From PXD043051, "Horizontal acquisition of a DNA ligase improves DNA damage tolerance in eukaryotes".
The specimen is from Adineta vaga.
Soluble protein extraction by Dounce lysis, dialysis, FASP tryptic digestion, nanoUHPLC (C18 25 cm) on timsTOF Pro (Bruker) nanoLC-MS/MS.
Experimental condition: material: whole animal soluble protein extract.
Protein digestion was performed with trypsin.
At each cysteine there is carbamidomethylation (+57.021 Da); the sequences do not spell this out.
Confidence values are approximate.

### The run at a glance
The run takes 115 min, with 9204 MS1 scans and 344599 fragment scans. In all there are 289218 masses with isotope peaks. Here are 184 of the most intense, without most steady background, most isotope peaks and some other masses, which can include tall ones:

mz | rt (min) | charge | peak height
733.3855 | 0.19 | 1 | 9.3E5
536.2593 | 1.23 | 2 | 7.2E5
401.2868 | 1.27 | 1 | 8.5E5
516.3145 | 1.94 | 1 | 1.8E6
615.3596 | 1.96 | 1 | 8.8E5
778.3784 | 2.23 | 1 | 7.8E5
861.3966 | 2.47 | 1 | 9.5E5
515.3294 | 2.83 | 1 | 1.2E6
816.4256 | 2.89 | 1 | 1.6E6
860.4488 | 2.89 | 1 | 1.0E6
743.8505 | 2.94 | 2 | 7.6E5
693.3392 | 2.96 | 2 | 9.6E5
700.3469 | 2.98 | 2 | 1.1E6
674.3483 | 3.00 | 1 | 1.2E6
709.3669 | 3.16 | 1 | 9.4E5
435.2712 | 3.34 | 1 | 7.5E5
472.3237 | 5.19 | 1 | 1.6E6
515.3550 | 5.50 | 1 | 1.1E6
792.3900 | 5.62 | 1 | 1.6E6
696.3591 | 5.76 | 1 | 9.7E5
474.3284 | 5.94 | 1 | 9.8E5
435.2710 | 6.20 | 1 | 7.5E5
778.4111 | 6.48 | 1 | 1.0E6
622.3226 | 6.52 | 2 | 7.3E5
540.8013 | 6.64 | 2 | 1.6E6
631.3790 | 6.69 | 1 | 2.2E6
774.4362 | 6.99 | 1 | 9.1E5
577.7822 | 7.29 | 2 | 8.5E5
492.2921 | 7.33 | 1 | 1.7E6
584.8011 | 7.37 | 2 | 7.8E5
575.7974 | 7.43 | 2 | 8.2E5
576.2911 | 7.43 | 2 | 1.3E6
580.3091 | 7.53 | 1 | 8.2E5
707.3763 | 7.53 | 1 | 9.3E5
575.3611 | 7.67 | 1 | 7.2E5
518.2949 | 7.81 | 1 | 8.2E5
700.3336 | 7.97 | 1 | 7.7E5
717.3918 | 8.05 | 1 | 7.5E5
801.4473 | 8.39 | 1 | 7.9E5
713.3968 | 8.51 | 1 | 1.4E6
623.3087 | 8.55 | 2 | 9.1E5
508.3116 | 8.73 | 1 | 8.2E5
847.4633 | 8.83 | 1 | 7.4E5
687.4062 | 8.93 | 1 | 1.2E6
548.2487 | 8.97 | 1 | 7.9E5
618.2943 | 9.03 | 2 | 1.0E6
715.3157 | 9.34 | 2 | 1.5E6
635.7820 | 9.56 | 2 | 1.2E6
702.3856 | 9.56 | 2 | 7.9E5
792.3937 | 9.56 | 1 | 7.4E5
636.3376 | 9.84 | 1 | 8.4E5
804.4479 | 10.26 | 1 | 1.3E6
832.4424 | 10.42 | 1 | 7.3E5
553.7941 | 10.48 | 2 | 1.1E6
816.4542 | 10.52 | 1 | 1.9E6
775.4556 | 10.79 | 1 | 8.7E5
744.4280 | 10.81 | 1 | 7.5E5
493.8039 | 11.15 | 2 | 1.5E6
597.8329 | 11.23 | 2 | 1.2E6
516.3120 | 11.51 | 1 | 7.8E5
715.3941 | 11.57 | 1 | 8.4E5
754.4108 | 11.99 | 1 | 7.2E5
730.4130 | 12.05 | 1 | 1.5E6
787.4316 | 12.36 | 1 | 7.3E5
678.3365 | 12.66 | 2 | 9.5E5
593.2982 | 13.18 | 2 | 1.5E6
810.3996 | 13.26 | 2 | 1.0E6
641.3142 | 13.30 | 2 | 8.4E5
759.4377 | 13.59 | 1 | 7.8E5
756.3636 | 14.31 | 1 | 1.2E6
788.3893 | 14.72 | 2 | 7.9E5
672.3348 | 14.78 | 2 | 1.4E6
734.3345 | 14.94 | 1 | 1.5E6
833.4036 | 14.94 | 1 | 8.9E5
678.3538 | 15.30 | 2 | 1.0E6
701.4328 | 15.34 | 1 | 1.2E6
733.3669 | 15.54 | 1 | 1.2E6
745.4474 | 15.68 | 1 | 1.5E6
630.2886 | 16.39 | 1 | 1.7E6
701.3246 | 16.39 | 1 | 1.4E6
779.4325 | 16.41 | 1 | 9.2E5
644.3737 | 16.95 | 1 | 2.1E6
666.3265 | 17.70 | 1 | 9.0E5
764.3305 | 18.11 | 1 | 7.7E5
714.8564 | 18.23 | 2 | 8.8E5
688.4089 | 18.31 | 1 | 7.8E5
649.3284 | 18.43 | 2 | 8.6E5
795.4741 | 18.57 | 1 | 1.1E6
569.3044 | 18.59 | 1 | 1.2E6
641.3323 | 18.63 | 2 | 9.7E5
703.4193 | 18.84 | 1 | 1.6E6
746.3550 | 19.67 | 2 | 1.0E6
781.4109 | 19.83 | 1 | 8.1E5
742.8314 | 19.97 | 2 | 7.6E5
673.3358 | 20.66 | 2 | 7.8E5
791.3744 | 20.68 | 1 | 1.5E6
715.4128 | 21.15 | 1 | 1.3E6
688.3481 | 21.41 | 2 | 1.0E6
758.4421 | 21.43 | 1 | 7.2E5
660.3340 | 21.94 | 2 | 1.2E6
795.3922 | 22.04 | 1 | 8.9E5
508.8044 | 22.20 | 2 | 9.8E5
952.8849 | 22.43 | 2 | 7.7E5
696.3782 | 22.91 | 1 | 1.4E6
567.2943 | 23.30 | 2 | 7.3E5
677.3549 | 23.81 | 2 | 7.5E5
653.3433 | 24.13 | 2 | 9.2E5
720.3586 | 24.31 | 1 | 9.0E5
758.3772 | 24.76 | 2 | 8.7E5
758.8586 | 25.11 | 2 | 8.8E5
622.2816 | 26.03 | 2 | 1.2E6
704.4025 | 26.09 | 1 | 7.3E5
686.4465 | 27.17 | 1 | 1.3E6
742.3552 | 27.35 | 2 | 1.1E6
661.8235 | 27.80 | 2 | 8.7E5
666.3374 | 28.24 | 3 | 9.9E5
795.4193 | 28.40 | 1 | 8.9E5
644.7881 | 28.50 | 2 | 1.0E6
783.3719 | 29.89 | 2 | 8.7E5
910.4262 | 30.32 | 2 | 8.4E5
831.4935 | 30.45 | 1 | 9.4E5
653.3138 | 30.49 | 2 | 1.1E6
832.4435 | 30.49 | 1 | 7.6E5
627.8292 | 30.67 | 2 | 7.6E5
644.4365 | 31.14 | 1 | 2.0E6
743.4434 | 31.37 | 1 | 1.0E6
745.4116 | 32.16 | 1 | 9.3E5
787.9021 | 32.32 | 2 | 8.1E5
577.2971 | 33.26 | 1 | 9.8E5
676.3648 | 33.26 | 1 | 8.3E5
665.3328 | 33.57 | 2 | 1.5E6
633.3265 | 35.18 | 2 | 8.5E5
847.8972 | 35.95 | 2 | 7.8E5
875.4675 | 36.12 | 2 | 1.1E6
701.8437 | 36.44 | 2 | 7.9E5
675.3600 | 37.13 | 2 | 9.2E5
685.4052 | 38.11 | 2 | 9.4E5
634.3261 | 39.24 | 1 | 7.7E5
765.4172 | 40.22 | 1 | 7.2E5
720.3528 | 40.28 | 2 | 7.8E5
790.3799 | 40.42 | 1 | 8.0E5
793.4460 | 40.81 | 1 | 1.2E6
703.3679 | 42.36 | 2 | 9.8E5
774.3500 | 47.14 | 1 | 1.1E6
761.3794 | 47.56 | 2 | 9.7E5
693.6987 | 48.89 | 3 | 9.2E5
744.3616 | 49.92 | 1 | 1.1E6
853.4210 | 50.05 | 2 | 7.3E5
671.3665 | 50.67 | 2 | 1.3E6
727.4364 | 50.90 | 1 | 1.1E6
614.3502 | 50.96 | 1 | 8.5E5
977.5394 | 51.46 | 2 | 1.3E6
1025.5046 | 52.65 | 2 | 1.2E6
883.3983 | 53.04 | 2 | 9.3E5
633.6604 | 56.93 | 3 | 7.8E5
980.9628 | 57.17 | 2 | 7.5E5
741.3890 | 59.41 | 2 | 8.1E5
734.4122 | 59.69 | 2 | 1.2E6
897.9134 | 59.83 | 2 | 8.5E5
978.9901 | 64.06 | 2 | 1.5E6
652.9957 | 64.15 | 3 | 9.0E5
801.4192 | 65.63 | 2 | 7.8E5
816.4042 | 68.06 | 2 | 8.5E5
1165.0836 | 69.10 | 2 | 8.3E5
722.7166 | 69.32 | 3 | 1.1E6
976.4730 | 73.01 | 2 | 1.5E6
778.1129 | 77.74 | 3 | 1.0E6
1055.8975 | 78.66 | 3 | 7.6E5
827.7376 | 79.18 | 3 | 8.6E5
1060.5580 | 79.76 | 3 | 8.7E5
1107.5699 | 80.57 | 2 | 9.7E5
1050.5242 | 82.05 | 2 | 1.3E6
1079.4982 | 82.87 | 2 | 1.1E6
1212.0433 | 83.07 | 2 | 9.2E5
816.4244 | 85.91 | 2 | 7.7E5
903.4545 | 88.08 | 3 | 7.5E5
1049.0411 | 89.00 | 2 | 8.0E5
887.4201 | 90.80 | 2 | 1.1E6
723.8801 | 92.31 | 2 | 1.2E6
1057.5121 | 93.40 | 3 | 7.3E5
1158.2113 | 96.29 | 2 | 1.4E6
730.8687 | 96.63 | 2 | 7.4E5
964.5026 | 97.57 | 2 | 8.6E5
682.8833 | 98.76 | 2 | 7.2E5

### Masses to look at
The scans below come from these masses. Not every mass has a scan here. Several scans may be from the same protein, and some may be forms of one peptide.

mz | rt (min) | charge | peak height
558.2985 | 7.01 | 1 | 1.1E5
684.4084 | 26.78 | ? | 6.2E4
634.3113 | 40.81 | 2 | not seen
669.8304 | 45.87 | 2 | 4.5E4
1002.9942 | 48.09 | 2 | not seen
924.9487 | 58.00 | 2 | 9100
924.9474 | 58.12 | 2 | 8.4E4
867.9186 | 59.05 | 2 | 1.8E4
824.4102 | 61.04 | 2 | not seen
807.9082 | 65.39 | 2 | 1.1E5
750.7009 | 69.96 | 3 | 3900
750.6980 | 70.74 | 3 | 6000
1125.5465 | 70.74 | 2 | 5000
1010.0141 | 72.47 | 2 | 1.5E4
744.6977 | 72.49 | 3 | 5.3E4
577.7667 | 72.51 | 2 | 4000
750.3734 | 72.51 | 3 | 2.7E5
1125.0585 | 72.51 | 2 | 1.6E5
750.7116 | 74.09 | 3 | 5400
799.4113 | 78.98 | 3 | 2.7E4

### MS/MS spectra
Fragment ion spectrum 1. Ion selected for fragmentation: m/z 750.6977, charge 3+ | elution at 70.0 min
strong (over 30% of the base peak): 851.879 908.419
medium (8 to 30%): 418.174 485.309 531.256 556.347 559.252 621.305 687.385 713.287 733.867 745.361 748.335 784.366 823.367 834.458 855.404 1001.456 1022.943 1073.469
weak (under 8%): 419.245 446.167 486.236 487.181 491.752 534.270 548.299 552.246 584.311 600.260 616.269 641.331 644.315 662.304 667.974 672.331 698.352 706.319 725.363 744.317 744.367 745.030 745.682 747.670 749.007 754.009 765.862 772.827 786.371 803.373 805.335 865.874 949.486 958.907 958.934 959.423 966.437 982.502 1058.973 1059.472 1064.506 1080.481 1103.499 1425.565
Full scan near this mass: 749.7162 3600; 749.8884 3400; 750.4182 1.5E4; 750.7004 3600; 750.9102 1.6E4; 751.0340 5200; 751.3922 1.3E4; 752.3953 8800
Matches:
  TEVAPHLYAIADNAYSN[Deamidated]MLR (90%)
From: Myosin heavy chain (EDS130_LOCUS17796, A0A814KYG7, Adineta ricciae)
Marked peaks:
419.245 y3+
491.752 b9++
534.270 y4+
548.299 b10++
621.305 y5+
641.331 b12++
698.352 b13++
725.363 b14-NH3++
733.867 b14++
745.030 precursor-NH3+++
745.361 precursor-NH3+++ 13C
784.366 y6+
855.404 y7+
982.502 b9+

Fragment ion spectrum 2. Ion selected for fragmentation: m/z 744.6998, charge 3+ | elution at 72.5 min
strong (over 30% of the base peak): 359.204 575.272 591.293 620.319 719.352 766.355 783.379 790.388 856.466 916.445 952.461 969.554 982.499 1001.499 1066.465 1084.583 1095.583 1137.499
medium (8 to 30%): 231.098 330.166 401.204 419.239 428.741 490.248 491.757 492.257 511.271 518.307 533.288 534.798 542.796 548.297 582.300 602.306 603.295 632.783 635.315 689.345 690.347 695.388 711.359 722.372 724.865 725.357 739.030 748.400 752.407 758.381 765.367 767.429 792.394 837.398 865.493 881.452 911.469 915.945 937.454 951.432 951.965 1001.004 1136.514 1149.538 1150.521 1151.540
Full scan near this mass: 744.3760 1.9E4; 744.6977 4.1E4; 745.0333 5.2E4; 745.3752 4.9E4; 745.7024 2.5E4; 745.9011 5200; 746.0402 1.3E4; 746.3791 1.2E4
Relative to scan 1, the neutral mass is about 17.99 Da lighter. The peaks in common include scan 1's b9+, b9++, b10++ and y3+.
Matches:
  TEVAPHLYAIADN[Ammonia-loss]AYSNMLR (65%)
From: Myosin heavy chain (EDS130_LOCUS17796, A0A814KYG7, Adineta ricciae), if the peptide is right
Marked peaks:
231.098 b2+
330.166 b3+
401.204 b4+
419.239 y3+
491.757 b9++
492.257 b9++ 13C
511.271 int(PHLY)
533.288 y4+
548.297 b10++
582.300 int(PHLYA)
602.306 y5-H2O+
603.295 y5-NH3+
620.319 y5+
635.315 b6+
695.388 int(PHLYAI)
725.357 b14++
739.030 precursor-NH3+++
748.400 b7+
765.367 y6-H2O+
766.355 y6-NH3+
783.379 y6+
790.388 y14-H2O++
837.398 y7-NH3+
911.469 b8+
916.445 y16++
951.432 y8+
951.965 y17++
952.461 y17++ 13C
982.499 b9+
1001.499 y18++
1066.465 y9+
1095.583 b10+
1137.499 y10+

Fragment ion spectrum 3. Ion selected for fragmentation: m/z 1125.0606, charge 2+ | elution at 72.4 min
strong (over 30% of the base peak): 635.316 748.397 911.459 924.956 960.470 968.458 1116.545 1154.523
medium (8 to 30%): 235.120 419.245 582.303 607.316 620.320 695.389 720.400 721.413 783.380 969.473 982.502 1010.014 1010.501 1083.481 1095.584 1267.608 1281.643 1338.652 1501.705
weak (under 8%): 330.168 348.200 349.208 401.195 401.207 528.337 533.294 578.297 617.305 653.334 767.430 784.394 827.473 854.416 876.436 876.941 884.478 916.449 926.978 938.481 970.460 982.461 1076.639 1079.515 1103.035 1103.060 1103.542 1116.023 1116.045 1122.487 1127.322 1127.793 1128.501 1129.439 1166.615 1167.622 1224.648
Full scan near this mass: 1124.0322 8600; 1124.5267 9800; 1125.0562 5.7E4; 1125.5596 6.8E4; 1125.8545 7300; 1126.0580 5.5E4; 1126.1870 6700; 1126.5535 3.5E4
Compared with scan 1, this peptide measures about 0.96 Da lighter. The peaks in common include scan 1's b9+ and y3+. Moved by the same mass: scan 1's y4+ to 533.294.
Matches:
  TEVAPHLYAIADNAYSNMLR (99%)
From: Myosin heavy chain (EDS130_LOCUS17796, A0A814KYG7, Adineta ricciae)
Marked peaks:
235.120 int(PH)
330.168 b3+
348.200 int(PHL)
401.207 b4+
419.245 y3+
533.294 y4+
582.303 int(PHLYA)
607.316 a6+
617.305 b6-H2O+
620.320 y5+
635.316 b6+
695.389 int(PHLYAI)
720.400 a7+
748.397 b7+
783.380 y6+
854.416 y7+
876.436 y15++
876.941 y15++ 13C
911.459 b8+
916.449 y16-NH3++
924.956 y16++
960.470 y17++
968.458 y8+
982.502 b9+
1010.014 y18++
1083.481 y9+
1095.584 b10+
1116.045 precursor-H2O++
1116.545 precursor-NH3++
1154.523 y10+
1166.615 b11+
1267.608 y11+
1281.643 b12+
1338.652 y12+
1501.705 y13+

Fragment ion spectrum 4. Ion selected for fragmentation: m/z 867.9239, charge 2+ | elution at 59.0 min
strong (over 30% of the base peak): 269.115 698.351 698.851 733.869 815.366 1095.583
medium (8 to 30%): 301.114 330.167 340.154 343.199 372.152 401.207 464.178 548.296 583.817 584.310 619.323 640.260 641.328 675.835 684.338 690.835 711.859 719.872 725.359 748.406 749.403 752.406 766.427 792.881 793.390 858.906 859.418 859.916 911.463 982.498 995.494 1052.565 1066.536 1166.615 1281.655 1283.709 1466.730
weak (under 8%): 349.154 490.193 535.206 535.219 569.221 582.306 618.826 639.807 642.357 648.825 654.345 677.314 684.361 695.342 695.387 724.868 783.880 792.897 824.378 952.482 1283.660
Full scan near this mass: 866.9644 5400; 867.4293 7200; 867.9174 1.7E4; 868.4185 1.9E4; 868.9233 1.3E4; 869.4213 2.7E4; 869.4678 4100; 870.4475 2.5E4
Against scan 3, the neutral mass is about 514.27 Da lighter. The peaks in common include scan 3's b3+, b4+, b7+, b8+, b9+, b10+, b11+ and b12+. Shifted by that mass: that scan's y6+ to 269.115 (y2+ here), y9+ to 569.221 (y5+ here), y10+ to 640.260 (y6+ here), y12+ to 824.378 (y8+ here).
Matches:
  TEVAPHLYAIADNAYS (99%)
From: Myosin heavy chain (EDS130_LOCUS17796, A0A814KYG7, Adineta ricciae)
Marked peaks:
269.115 y2+
301.114 int(ADN)
330.167 b3+
340.154 y3+
349.154 int(NAY)
372.152 int(ADNA)
401.207 b4+
464.178 int(DNAY)
548.296 b10++
569.221 y5+
582.306 int(PHLYA)
583.817 b11++
640.260 y6+
641.328 b12++
695.387 int(PHLYAI)
698.351 b13++
698.851 b13++ 13C
724.868 b14-H2O++
725.359 b14-NH3++
733.869 b14++
748.406 b7+
824.378 y8+
858.906 precursor-H2O++
859.418 precursor-NH3++
859.916 precursor-NH3++ 13C
911.463 b8+
982.498 b9+
1095.583 b10+
1166.615 b11+
1281.655 b12+
1466.730 b14+

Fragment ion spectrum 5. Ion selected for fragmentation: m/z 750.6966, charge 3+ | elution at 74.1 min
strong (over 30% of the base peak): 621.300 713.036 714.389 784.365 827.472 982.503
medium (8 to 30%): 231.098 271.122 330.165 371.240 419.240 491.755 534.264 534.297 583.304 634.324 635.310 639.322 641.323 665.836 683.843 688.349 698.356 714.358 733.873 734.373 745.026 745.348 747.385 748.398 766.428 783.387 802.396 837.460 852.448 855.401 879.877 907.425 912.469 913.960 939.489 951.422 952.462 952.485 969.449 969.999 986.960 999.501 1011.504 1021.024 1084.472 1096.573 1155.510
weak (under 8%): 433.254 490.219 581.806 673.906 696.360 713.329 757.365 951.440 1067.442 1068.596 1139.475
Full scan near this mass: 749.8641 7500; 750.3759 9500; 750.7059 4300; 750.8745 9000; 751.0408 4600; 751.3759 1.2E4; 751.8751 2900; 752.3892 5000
Same precursor as scan 1, but 4 min later. Shared peaks include that scan's b12++, b13++, b14++, y3+, y4+, y5+, y6+ and y7+.
Matches:
  TEVAPHLYAIADNAYSN[Deamidated]MLR (98%)
From: Myosin heavy chain (EDS130_LOCUS17796, A0A814KYG7, Adineta ricciae)
Marked peaks:
231.098 b2+
330.165 b3+
419.240 y3+
491.755 b9++
534.264 y4+
621.300 y5+
635.310 b6+
641.323 b12++
698.356 b13++
733.873 b14++
734.373 b14++ 13C
745.026 precursor-NH3+++
748.398 b7+
784.365 y6+
855.401 y7+
907.425 b17-H2O++
951.440 y8-H2O+
952.462 y17-NH3++
969.449 y8+
982.503 b9+
1067.442 y9-NH3+
1084.472 y9+
1155.510 y10+

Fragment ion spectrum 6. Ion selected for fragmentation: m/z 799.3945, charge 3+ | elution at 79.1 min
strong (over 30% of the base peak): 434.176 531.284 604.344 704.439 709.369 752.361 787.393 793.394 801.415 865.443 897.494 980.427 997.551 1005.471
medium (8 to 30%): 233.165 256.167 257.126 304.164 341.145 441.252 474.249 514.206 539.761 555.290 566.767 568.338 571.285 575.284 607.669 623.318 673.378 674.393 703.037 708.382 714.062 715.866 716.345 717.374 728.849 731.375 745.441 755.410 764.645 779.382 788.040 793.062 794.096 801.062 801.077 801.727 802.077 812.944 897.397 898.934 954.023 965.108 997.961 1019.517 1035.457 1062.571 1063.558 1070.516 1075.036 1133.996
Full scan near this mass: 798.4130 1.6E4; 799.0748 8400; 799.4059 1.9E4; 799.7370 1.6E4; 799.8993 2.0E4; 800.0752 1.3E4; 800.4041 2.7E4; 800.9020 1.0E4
Matches:
  QQTLEDQIVAANPVLEAYGNAK with an aluminium ion in place of three protons (+23.958 Da) (unlocalised) (40%)
From: Myosin heavy chain (EDS130_LOCUS17796, A0A814KYG7, Adineta ricciae), if the peptide is right
Marked peaks:
257.126 b2+
341.145 b3-NH3+
474.249 y9-NH3++
531.284 y10++
623.318 y6+
752.361 y7+
793.394 precursor-H2O+++
865.443 y8+
898.934 y17++
980.427 b8+
1070.516 y20++

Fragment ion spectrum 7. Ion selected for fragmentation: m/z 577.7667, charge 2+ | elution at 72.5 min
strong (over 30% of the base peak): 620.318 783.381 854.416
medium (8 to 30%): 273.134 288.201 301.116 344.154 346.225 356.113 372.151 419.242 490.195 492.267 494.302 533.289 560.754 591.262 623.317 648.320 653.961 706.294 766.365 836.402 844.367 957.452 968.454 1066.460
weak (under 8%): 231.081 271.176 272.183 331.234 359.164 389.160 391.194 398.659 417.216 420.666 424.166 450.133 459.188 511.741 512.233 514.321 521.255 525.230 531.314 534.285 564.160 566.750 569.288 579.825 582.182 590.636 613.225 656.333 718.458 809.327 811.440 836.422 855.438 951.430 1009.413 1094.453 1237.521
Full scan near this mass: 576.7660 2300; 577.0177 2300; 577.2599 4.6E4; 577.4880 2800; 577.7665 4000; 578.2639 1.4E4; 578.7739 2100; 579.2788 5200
Against scan 3, the neutral mass is about 1094.59 Da lighter. Shared peaks include that scan's y3+, y4+, y5+, y6+, y7+ and y8+.
Matches:
  ADNAYSNMLR (99%)
From: Myosin heavy chain (EDS130_LOCUS17796, A0A814KYG7, Adineta ricciae)
Marked peaks:
271.176 y2-NH3+
288.201 y2+
301.116 b3+
344.154 a4+
372.151 b4+
419.242 y3+
533.289 y4+
620.318 y5+
766.365 y6-NH3+
783.381 y6+
836.402 y7-H2O+
854.416 y7+
951.430 y8-NH3+
968.454 y8+
1066.460 y9-NH3+

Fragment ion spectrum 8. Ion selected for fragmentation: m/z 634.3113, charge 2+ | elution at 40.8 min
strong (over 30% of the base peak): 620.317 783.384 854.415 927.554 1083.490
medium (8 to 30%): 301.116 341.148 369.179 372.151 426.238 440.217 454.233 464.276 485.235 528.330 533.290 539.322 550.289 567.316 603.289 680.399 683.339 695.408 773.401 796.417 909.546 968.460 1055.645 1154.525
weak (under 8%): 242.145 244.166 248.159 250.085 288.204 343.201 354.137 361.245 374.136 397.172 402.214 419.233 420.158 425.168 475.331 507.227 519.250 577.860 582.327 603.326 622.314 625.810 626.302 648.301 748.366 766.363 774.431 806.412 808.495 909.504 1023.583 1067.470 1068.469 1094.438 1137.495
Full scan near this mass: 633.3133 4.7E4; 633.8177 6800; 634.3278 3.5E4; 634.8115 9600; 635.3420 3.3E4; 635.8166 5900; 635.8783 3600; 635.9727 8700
Compared with scan 7, the neutral mass is about 113.09 Da heavier. Recurring here: that scan's y2+, y4+, y5+, y6+, y7+ and y8+. Moved by the same mass: scan 7's b4+ to 485.235 (b5+ here).
Matches:
  IADNAYSNMLR (99%)
From: Myosin heavy chain (EDS130_LOCUS17796, A0A814KYG7, Adineta ricciae)
Marked peaks:
288.204 y2+
301.116 int(ADN)
372.151 int(ADNA)
397.172 b4-NH3+
402.214 y3-NH3+
485.235 b5+
533.290 y4+
603.289 y5-NH3+
620.317 y5+
648.301 b6+
766.363 y6-NH3+
783.384 y6+
854.415 y7+
968.460 y8+
1083.490 y9+
1137.495 y10-NH3+
1154.525 y10+

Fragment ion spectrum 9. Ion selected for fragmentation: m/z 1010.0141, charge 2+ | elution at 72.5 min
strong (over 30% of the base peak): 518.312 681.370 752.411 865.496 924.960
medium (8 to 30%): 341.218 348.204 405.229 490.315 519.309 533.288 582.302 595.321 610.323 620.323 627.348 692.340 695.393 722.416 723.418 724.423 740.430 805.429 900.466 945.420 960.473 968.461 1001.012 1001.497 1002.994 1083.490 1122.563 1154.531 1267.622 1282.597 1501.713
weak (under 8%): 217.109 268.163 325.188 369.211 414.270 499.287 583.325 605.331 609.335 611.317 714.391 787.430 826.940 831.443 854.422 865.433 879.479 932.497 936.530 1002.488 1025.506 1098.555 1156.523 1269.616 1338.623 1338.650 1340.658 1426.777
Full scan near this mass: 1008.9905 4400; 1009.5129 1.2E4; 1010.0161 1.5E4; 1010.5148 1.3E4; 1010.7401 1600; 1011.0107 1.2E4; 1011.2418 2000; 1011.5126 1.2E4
Against scan 3, this peptide measures about 230.09 Da lighter. The peaks in common include that scan's y8+, y9+, y10+, y11+, y12+, y13+, y16++ and y17++. Moved by the same mass: scan 3's b6+ to 405.229 (b4+ here), b7+ to 518.312 (b5+ here), b8+ to 681.370 (b6+ here), b9+ to 752.411 (b7+ here), b10+ to 865.496 (b8+ here).
Matches:
  VAPHLYAIADNAYSNMLR (99%)
From: Myosin heavy chain (EDS130_LOCUS17796, A0A814KYG7, Adineta ricciae)
Marked peaks:
268.163 b3+
348.204 int(PHL)
405.229 b4+
490.315 a5+
518.312 b5+
533.288 y4+
582.302 int(PHLYA)
620.323 y5+
681.370 b6+
695.393 int(PHLYAI)
752.411 b7+
854.422 y7+
865.496 b8+
924.960 y16++
936.530 b9+
960.473 y17++
968.461 y8+
1001.012 precursor-H2O++
1001.497 precursor-NH3++
1083.490 y9+
1154.531 y10+
1267.622 y11+
1338.650 y12+
1501.713 y13+

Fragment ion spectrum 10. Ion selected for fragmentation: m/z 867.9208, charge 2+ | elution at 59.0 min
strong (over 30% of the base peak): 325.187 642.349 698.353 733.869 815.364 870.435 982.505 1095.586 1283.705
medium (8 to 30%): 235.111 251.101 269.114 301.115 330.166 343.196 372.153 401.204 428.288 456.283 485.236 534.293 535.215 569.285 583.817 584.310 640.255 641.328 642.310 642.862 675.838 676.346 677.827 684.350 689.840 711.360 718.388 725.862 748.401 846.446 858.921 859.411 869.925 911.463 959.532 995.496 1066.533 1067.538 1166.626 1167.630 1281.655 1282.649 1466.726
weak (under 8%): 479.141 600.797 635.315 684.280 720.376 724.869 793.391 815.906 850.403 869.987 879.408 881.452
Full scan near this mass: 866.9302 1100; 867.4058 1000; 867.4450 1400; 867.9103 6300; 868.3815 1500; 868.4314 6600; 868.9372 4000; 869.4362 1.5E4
Same precursor as scan 4 and at about the same time. The peaks in common include that scan's b11++, b12+, b12++, b13++, b14+, b14++, y2+ and y6+.
Matches:
  TEVAPHLYAIADNAYS (99%)
From: Myosin heavy chain (EDS130_LOCUS17796, A0A814KYG7, Adineta ricciae)
Marked peaks:
251.101 y2-H2O+
269.114 y2+
301.115 int(ADN)
330.166 b3+
372.153 int(ADNA)
401.204 b4+
583.817 b11++
635.315 b6+
640.255 y6+
641.328 b12++
689.840 b13-NH3++
698.353 b13++
724.869 b14-H2O++
733.869 b14++
748.401 b7+
858.921 precursor-H2O++
859.411 precursor-NH3++
911.463 b8+
982.505 b9+
1095.586 b10+
1166.626 b11+
1281.655 b12+
1282.649 b12+ 13C
1466.726 b14+

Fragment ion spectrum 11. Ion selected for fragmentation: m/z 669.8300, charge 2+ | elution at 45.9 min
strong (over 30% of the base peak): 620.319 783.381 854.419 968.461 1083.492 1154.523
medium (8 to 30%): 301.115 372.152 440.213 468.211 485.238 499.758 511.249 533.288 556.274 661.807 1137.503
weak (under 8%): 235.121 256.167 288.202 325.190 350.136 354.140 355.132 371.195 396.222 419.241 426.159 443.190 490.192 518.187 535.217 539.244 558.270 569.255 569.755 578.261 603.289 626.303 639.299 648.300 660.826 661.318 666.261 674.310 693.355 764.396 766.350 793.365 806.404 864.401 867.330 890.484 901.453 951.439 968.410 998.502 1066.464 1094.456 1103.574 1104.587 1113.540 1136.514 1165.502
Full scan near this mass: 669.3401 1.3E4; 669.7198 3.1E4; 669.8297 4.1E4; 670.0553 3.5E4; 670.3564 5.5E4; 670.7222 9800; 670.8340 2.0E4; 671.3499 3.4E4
Compared with scan 8, this peptide measures about 71.04 Da heavier. Recurring here: scan 8's y2+, y4+, y5+, y6+, y7+, y8+, y9+ and y10+. Moved by the same mass: that scan's b5+ to 556.274 (b6+ here).
Matches:
  AIADNAYSNMLR (99%)
From: Myosin heavy chain (EDS130_LOCUS17796, A0A814KYG7, Adineta ricciae)
Marked peaks:
256.167 b3+
288.202 y2+
301.115 int(ADN)
371.195 b4+
372.152 int(ADNA)
419.241 y3+
468.211 b5-NH3+
485.238 b5+
533.288 y4+
539.244 b6-NH3+
556.274 b6+
569.255 y10-NH3++
569.755 y10-NH3++ 13C
603.289 y5-NH3+
620.319 y5+
660.826 precursor-H2O++
661.318 precursor-NH3++
766.350 y6-NH3+
783.381 y6+
854.419 y7+
951.439 y8-NH3+
968.461 y8+
1066.464 y9-NH3+
1083.492 y9+
1136.514 y10-H2O+
1137.503 y10-NH3+
1154.523 y10+

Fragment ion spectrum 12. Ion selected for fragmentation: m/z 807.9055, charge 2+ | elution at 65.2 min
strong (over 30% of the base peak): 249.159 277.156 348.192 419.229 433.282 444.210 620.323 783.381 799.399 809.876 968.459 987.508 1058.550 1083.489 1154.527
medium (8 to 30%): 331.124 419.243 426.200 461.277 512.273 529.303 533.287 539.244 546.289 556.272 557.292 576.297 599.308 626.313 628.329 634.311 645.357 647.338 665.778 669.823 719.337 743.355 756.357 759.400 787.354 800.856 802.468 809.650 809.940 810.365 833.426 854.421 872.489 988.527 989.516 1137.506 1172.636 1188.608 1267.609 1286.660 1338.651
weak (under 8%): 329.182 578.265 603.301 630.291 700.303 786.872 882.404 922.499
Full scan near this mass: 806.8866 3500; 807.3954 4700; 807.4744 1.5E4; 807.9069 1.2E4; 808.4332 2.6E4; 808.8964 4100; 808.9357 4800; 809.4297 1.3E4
Compared with scan 11, the neutral mass is about 276.15 Da heavier. The peaks in common include scan 11's y3+, y4+, y5+, y6+, y7+, y8+, y9+ and y10+. Shifted by that mass: that scan's b4+ to 647.338 (b6+ here).
Matches:
  LYAIADNAYSNMLR (99%)
From: Myosin heavy chain (EDS130_LOCUS17796, A0A814KYG7, Adineta ricciae)
Marked peaks:
249.159 a2+
277.156 b2+
348.192 b3+
419.229 int(YAIA)
419.243 y3+
433.282 a4+
461.277 b4+
533.287 y4+
620.323 y5+
634.311 y11++
647.338 b6+
669.823 y12++
783.381 y6+
799.399 precursor-NH3++
854.421 y7+
968.459 y8+
1083.489 y9+
1137.506 y10-NH3+
1154.527 y10+
1267.609 y11+
1338.651 y12+

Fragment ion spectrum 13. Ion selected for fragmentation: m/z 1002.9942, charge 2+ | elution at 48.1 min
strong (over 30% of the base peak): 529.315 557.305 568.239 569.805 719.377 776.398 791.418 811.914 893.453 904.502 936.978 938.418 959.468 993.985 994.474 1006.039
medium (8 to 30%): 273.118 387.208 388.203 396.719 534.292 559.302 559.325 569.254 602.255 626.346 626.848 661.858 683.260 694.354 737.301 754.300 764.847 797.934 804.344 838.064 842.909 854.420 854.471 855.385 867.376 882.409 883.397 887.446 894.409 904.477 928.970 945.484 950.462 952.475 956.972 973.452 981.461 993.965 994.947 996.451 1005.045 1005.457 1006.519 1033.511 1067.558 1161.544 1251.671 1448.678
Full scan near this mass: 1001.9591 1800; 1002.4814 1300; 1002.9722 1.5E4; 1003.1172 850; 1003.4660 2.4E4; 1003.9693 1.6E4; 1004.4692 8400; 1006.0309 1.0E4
Matches:
  RTEVAPHLYAIADNAYSN (99%)
From: Myosin heavy chain (EDS130_LOCUS17796, A0A814KYG7, Adineta ricciae)
Marked peaks:
534.292 b9++
557.305 b5+
568.239 y5+
569.805 b10++
626.346 b11++
626.848 b11++ 13C
661.858 b12++
683.260 y6+
719.377 b13++
754.300 y7+
776.398 b14++
791.418 b7+
811.914 b15++
867.376 y8+
893.453 b16++
904.502 b8+
936.978 b17++
938.418 y9+
993.985 precursor-H2O++
994.474 precursor-NH3++
1067.558 b9+
1251.671 b11+
1448.678 y13+

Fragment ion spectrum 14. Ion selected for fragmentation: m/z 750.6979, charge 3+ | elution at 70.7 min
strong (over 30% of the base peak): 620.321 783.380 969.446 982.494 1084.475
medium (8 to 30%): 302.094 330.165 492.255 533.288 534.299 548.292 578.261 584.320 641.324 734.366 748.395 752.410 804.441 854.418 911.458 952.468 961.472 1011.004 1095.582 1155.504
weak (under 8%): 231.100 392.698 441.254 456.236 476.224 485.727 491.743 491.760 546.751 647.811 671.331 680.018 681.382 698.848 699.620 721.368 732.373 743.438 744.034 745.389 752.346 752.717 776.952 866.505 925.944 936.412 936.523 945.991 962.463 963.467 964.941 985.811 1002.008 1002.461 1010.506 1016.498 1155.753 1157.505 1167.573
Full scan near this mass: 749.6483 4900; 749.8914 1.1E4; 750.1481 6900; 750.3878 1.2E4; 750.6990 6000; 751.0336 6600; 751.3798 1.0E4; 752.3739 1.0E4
The same precursor as scan 1. A modification may sit on another residue here, which would move the fragments between the two sites. Recurring here: scan 1's b9+, b9++, b10++ and b12++.
Matches:
  TEVAPHLYAIADN[Deamidated]AYSNMLR (99%)
From: Myosin heavy chain (EDS130_LOCUS17796, A0A814KYG7, Adineta ricciae)
Marked peaks:
231.100 b2+
330.165 b3+
456.236 b8++
476.224 y8-H2O++
491.760 b9++
533.288 y4+
548.292 b10++
578.261 y10++
620.321 y5+
641.324 b12++
698.848 b13++
734.366 b14++
748.395 b7+
783.380 y6+
854.418 y7+
911.458 b8+
952.468 y17-NH3++
969.446 y8+
982.494 b9+
1010.506 y18++
1011.004 y18++ 13C
1084.475 y9+
1095.582 b10+
1155.504 y10+

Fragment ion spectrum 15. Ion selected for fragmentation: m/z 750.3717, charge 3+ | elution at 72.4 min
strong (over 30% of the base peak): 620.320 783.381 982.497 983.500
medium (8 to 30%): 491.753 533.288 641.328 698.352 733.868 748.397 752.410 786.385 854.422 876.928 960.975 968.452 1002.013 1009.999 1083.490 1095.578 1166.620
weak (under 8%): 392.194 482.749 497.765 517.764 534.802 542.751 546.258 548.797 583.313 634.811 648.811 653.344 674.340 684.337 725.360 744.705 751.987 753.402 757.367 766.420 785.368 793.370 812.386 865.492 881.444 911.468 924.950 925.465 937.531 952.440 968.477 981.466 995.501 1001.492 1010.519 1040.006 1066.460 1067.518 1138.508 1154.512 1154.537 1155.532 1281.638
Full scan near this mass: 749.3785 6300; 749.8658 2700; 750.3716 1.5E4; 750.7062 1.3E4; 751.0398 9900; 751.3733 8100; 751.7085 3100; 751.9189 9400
Same neutral mass as scan 3, at another charge and at about the same time. Recurring here: that scan's y5+, y6+, y7+, y8+, y9+, y10+, y16++ and y18++.
Matches:
  TEVAPHLYAIADNAYSNMLR (99%)
From: Myosin heavy chain (EDS130_LOCUS17796, A0A814KYG7, Adineta ricciae)
Marked peaks:
392.194 y6++
482.749 b9-H2O++
491.753 b9++
533.288 y4+
620.320 y5+
641.328 b12++
698.352 b13++
725.360 b14-NH3++
733.868 b14++
744.705 precursor-NH3+++
748.397 b7+
783.381 y6+
854.422 y7+
911.468 b8+
924.950 y16++
968.452 y8+
981.466 b18++
982.497 b9+
983.500 b9+ 13C
1001.492 y18-NH3++
1009.999 y18++
1066.460 y9-NH3+
1083.490 y9+
1095.578 b10+
1154.537 y10+
1155.532 y10+ 13C
1166.620 b11+
1281.638 b12+

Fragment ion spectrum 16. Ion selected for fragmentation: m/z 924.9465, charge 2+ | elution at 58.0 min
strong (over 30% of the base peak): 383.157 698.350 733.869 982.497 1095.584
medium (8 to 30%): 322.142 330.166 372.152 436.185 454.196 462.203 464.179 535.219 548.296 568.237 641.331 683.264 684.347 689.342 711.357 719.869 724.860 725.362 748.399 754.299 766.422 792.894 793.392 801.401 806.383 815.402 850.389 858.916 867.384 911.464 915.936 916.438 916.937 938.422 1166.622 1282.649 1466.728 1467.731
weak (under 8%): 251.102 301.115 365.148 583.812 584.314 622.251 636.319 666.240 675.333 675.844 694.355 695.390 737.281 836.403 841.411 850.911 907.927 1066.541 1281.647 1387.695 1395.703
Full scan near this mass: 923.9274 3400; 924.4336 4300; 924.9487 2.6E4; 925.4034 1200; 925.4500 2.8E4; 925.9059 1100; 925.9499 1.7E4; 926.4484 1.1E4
Against scan 4, the neutral mass is about 114.05 Da heavier. Shared peaks include scan 4's b10++, b11+, b11++, b12+, b12++, b13++, b14+ and b14++. Moved by the same mass: scan 4's y2+ to 383.157 (y3+ here), y3+ to 454.196 (y4+ here), y5+ to 683.264 (y6+ here), y6+ to 754.299 (y7+ here), y8+ to 938.422 (y9+ here).
Matches:
  TEVAPHLYAIADNAYSN (99%)
From: Myosin heavy chain (EDS130_LOCUS17796, A0A814KYG7, Adineta ricciae)
Marked peaks:
251.102 int(YS)
301.115 int(ADN)
322.142 int(AYS)
330.166 b3+
365.148 y3-H2O+
372.152 int(ADNA)
383.157 y3+
436.185 y4-H2O+
454.196 y4+
464.179 int(DNAY)
548.296 b10++
568.237 y5+
583.812 b11++
584.314 b11++ 13C
641.331 b12++
666.240 y6-NH3+
683.264 y6+
689.342 b13-H2O++
695.390 int(PHLYAI)
698.350 b13++
724.860 b14-H2O++
725.362 b14-H2O++ 13C
733.869 b14++
737.281 y7-NH3+
748.399 b7+
754.299 y7+
815.402 b15++
858.916 b16++
867.384 y8+
911.464 b8+
915.936 precursor-H2O++
916.438 precursor-NH3++
916.937 precursor-NH3++ 13C
938.422 y9+
982.497 b9+
1095.584 b10+
1166.622 b11+
1281.647 b12+
1282.649 b12+ 13C
1395.703 b13+
1466.728 b14+
1467.731 b14+ 13C

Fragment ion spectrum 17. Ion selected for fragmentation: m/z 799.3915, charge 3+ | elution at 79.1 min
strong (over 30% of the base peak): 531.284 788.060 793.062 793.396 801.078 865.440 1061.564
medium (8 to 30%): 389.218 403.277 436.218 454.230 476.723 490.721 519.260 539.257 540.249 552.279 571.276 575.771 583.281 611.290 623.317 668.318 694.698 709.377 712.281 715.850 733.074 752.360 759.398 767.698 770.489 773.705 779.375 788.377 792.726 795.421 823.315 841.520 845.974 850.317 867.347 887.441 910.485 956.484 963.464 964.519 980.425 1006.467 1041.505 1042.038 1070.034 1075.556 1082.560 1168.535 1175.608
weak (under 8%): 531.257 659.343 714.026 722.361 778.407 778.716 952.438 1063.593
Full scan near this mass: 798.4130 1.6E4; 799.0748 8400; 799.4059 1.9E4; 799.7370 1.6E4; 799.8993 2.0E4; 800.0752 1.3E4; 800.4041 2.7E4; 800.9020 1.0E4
Matches:
  QQTLEDQIVAANPVLEAYGNAK + an aluminium ion in place of three protons (+23.958 Da) (site open) (90%)
From: Myosin heavy chain (EDS130_LOCUS17796, A0A814KYG7, Adineta ricciae)
Marked peaks:
389.218 y4+
454.230 b4-NH3+
531.284 y10++
552.279 y5+
623.317 y6+
659.343 y13++
714.026 y20+++
752.360 y7+
793.396 precursor-H2O+++
850.317 b7-NH3+
865.440 y8+
867.347 b7+
952.438 a8+
963.464 y18++
964.519 y9+
980.425 b8+
1061.564 y10+
1175.608 y11+

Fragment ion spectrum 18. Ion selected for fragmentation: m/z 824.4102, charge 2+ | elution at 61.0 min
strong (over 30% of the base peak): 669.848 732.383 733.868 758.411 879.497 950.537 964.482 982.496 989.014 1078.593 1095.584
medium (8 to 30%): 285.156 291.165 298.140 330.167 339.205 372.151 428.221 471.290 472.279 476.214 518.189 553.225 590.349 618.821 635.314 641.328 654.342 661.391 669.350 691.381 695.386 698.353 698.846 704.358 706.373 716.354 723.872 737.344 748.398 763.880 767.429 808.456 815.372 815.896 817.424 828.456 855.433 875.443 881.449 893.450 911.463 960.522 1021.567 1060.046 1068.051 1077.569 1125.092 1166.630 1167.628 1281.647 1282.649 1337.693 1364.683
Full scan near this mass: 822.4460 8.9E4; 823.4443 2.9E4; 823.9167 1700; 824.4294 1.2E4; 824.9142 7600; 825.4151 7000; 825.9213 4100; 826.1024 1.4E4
Compared with scan 10, the neutral mass is about 87.02 Da lighter. Recurring here: scan 10's b8+, b9+, b10+, b11+, b12+, b12++, b13++ and b14++. Moved by the same mass: that scan's y6+ to 553.225 (y5+ here).
Matches:
  TEVAPHLYAIADNAY (99%)
From: Myosin heavy chain (EDS130_LOCUS17796, A0A814KYG7, Adineta ricciae)
Marked peaks:
330.167 b3+
372.151 int(ADNA)
553.225 y5+
635.314 b6+
641.328 b12++
695.386 int(PHLYAI)
698.353 b13++
733.868 b14++
737.344 y7+
748.398 b7+
815.896 precursor-NH3++
893.450 b8-H2O+
911.463 b8+
964.482 b9-H2O+
982.496 b9+
1077.569 b10-H2O+
1095.584 b10+
1166.630 b11+
1167.628 b11+ 13C
1281.647 b12+
1282.649 b12+ 13C

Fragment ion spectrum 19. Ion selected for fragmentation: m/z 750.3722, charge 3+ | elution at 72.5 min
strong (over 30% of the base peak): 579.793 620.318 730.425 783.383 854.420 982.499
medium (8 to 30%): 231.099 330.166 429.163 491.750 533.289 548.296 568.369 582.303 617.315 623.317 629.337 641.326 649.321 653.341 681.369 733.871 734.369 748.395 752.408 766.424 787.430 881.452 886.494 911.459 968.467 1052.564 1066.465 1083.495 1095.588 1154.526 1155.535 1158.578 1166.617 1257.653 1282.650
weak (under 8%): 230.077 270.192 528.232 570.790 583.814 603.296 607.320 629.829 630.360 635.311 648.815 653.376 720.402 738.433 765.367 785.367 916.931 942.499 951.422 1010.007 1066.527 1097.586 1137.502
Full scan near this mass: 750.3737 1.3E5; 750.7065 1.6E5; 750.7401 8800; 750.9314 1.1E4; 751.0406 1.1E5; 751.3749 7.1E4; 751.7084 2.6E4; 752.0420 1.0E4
The same precursor as scan 15 and at about the same time. The peaks in common include scan 15's y4+, y5+, y6+, y7+, y8+, y9+, y10+ and y18++.
Matches:
  TEVAPHLYAIADNAYSNMLR (99%)
From: Myosin heavy chain (EDS130_LOCUS17796, A0A814KYG7, Adineta ricciae)
Marked peaks:
230.077 int(DN)
231.099 b2+
270.192 y2-H2O+
330.166 b3+
491.750 b9++
533.289 y4+
548.296 b10++
582.303 int(PHLYA)
583.814 b11++
603.296 y5-NH3+
607.320 a6+
617.315 b6-H2O+
620.318 y5+
635.311 b6+
641.326 b12++
720.402 a7+
733.871 b14++
734.369 b14++ 13C
748.395 b7+
765.367 y6-H2O+
783.383 y6+
854.420 y7+
911.459 b8+
951.422 y8-NH3+
968.467 y8+
982.499 b9+
1010.007 y18++
1066.465 y9-NH3+
1083.495 y9+
1095.588 b10+
1137.502 y10-NH3+
1154.526 y10+
1155.535 y10+ 13C
1166.617 b11+

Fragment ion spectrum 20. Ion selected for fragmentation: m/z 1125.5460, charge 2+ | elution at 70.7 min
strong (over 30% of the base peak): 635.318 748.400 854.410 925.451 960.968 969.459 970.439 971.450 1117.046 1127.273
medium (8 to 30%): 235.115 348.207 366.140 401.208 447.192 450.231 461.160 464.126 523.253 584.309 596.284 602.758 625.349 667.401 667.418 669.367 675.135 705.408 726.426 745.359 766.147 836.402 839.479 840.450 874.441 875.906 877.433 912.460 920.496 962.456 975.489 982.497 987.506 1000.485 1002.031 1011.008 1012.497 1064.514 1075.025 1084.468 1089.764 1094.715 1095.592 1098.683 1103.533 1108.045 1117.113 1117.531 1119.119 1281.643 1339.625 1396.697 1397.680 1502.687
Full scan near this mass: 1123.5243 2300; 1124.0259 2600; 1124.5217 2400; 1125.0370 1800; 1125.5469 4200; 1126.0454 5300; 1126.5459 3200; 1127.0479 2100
The same neutral mass as scan 14, in a different charge state and at about the same time. The peaks in common include that scan's b7+, b9+, b10+, y7+, y8+ and y9+.
Matches:
  TEVAPHLYAIADN[Deamidated]AYSNMLR (98%)
From: Myosin heavy chain (EDS130_LOCUS17796, A0A814KYG7, Adineta ricciae)
Marked peaks:
348.207 int(PHL)
401.208 b4+
635.318 b6+
748.400 b7+
836.402 y7-H2O+
854.410 y7+
925.451 y16++
960.968 y17++
969.459 y8+
982.497 b9+
1075.025 y19++
1084.468 y9+
1095.592 b10+
1117.046 precursor-NH3++
1281.643 b12+
1339.625 y12+
1396.697 b13+
1502.687 y13+

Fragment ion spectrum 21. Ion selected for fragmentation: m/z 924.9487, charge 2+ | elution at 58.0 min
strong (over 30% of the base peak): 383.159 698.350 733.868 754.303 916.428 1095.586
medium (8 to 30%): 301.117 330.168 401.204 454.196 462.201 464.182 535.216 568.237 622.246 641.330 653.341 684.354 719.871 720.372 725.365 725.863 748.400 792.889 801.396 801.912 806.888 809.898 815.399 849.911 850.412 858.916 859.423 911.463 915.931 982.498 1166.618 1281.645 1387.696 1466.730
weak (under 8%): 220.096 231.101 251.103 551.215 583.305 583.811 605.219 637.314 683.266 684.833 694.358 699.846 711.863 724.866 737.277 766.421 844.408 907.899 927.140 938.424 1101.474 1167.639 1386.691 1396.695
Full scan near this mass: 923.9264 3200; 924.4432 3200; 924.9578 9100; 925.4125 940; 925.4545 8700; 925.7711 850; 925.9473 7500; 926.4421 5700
The same precursor as scan 16 and at about the same time. Recurring here: that scan's b15++, b16++, y3+, y4+, y5+, y6+, y7+ and y9+.
Matches:
  TEVAPHLYAIADNAYSN (99%)
From: Myosin heavy chain (EDS130_LOCUS17796, A0A814KYG7, Adineta ricciae)
Marked peaks:
220.096 y2+
231.101 b2+
251.103 int(YS)
301.117 int(ADN)
330.168 b3+
383.159 y3+
401.204 b4+
454.196 y4+
551.215 y5-NH3+
568.237 y5+
583.811 b11++
641.330 b12++
683.266 y6+
698.350 b13++
724.866 b14-H2O++
725.365 b14-NH3++
725.863 b14-NH3++ 13C
733.868 b14++
737.277 y7-NH3+
748.400 b7+
754.303 y7+
801.396 y15-NH3++
806.888 b15-NH3++
809.898 y15++
815.399 b15++
849.911 b16-H2O++
850.412 b16-NH3++
858.916 b16++
859.423 b16++ 13C
911.463 b8+
915.931 precursor-H2O++
916.428 precursor-NH3++
938.424 y9+
982.498 b9+
1095.586 b10+
1101.474 y10+
1166.618 b11+
1281.645 b12+
1466.730 b14+

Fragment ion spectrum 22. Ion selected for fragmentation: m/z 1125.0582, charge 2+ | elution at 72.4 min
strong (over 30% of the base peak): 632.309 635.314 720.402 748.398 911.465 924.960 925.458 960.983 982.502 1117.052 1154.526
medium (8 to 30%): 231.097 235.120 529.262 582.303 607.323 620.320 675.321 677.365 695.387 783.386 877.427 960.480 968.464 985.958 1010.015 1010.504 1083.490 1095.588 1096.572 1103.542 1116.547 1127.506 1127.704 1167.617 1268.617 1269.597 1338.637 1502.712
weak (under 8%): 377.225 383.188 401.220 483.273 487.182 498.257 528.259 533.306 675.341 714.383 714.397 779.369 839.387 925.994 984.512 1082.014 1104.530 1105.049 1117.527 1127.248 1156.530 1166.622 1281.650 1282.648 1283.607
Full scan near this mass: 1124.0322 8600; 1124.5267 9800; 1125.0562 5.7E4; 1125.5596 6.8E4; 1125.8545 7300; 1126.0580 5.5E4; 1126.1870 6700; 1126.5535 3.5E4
The same precursor as scan 3 and at about the same time. Recurring here: that scan's y6+, y8+, y9+, y10+, y12+, y16++, y17++ and y18++.
Matches:
  TEVAPHLYAIADNAYSNMLR (99%)
From: Myosin heavy chain (EDS130_LOCUS17796, A0A814KYG7, Adineta ricciae)
Marked peaks:
231.097 b2+
235.120 int(PH)
383.188 b4-H2O+
498.257 b5+
582.303 int(PHLYA)
607.323 a6+
620.320 y5+
635.314 b6+
695.387 int(PHLYAI)
720.402 a7+
748.398 b7+
783.386 y6+
911.465 b8+
924.960 y16++
925.458 y16++ 13C
960.480 y17++
960.983 y17++ 13C
968.464 y8+
982.502 b9+
1010.015 y18++
1083.490 y9+
1095.588 b10+
1116.547 precursor-NH3++
1117.052 precursor-NH3++ 13C
1154.526 y10+
1166.622 b11+
1281.650 b12+
1282.648 b12+ 13C
1338.637 y12+

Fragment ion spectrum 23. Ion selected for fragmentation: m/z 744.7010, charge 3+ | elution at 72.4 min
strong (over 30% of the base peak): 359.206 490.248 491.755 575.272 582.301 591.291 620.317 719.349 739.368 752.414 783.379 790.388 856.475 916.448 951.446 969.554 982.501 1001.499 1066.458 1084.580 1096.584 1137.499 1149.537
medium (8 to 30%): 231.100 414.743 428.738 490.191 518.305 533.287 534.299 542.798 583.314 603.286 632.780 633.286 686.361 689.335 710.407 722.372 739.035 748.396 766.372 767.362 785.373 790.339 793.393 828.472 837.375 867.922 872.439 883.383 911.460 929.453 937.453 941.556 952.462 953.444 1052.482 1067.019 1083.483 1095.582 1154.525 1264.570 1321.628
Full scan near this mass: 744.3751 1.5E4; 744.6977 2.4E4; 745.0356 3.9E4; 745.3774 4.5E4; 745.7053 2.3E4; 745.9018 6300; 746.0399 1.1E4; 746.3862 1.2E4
Relative to scan 15, this peptide measures about 17.01 Da lighter. Shared peaks include scan 15's b7+, b8+, b9+, b9++, b10+, y4+, y5+ and y6+. Moved by the same mass, divided by the ion's charge: that scan's y8+ to 951.446, y9+ to 1066.458, y16++ to 916.448, y18++ to 1001.499.
Matches:
  TEVAPHLYAIADN[Ammonia-loss]AYSNMLR (70%)
From: Myosin heavy chain (EDS130_LOCUS17796, A0A814KYG7, Adineta ricciae), if the peptide is right
Marked peaks:
231.100 b2+
491.755 b9++
533.287 y4+
582.301 int(PHLYA)
603.286 y5-NH3+
620.317 y5+
739.035 precursor-NH3+++
739.368 precursor-NH3+++ 13C
748.396 b7+
783.379 y6+
790.388 y14-H2O++
867.922 y15++
911.460 b8+
916.448 y16++
951.446 y8+
982.501 b9+
1001.499 y18++
1066.458 y9+
1095.582 b10+
1096.584 b10+ 13C
1137.499 y10+
1321.628 y12+

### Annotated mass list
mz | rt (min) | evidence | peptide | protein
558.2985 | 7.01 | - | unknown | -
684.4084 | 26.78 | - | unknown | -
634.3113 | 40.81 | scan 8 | IADNAYSNMLR | Myosin heavy chain (A0A814KYG7)
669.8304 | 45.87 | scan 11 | AIADNAYSNMLR | Myosin heavy chain (A0A814KYG7)
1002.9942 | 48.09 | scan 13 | RTEVAPHLYAIADNAYSN | Myosin heavy chain (A0A814KYG7)
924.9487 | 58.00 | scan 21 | TEVAPHLYAIADNAYSN | Myosin heavy chain (A0A814KYG7)
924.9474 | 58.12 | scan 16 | TEVAPHLYAIADNAYSN | Myosin heavy chain (A0A814KYG7)
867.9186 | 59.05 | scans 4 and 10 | TEVAPHLYAIADNAYS | Myosin heavy chain (A0A814KYG7)
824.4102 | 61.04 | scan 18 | TEVAPHLYAIADNAY | Myosin heavy chain (A0A814KYG7)
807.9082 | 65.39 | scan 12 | LYAIADNAYSNMLR | Myosin heavy chain (A0A814KYG7)
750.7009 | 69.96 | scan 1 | TEVAPHLYAIADNAYSN[Deamidated]MLR | Myosin heavy chain (A0A814KYG7)
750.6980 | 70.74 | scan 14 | TEVAPHLYAIADN[Deamidated]AYSNMLR | Myosin heavy chain (A0A814KYG7)
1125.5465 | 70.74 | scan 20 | TEVAPHLYAIADN[Deamidated]AYSNMLR | Myosin heavy chain (A0A814KYG7)
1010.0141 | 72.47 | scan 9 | VAPHLYAIADNAYSNMLR | Myosin heavy chain (A0A814KYG7)
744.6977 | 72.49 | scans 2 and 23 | TEVAPHLYAIADN[Ammonia-loss]AYSNMLR (uncertain) | Myosin heavy chain (A0A814KYG7), if the peptide is right
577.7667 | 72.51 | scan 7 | ADNAYSNMLR | Myosin heavy chain (A0A814KYG7)
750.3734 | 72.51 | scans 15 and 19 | TEVAPHLYAIADNAYSNMLR | Myosin heavy chain (A0A814KYG7)
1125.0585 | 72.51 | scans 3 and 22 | TEVAPHLYAIADNAYSNMLR | Myosin heavy chain (A0A814KYG7)
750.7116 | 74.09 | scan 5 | TEVAPHLYAIADNAYSN[Deamidated]MLR | Myosin heavy chain (A0A814KYG7)
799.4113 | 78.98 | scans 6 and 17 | QQTLEDQIVAANPVLEAYGNAK, carrying an aluminium ion in place of three protons (+23.958 Da) at an undetermined site | Myosin heavy chain (A0A814KYG7)

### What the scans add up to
- Scans 1, 3, 4, 5, 7, 8, 9, 10, 11, 12, 13, 14, 15, 16, 17, 18, 19, 20, 21 and 22: 11 peptides of Myosin heavy chain (EDS130_LOCUS17796, A0A814KYG7, Adineta ricciae). These scans cover residues 153-173 and 220-241 of its 2309 residues. Scans 2, 6 and 23 may belong here too.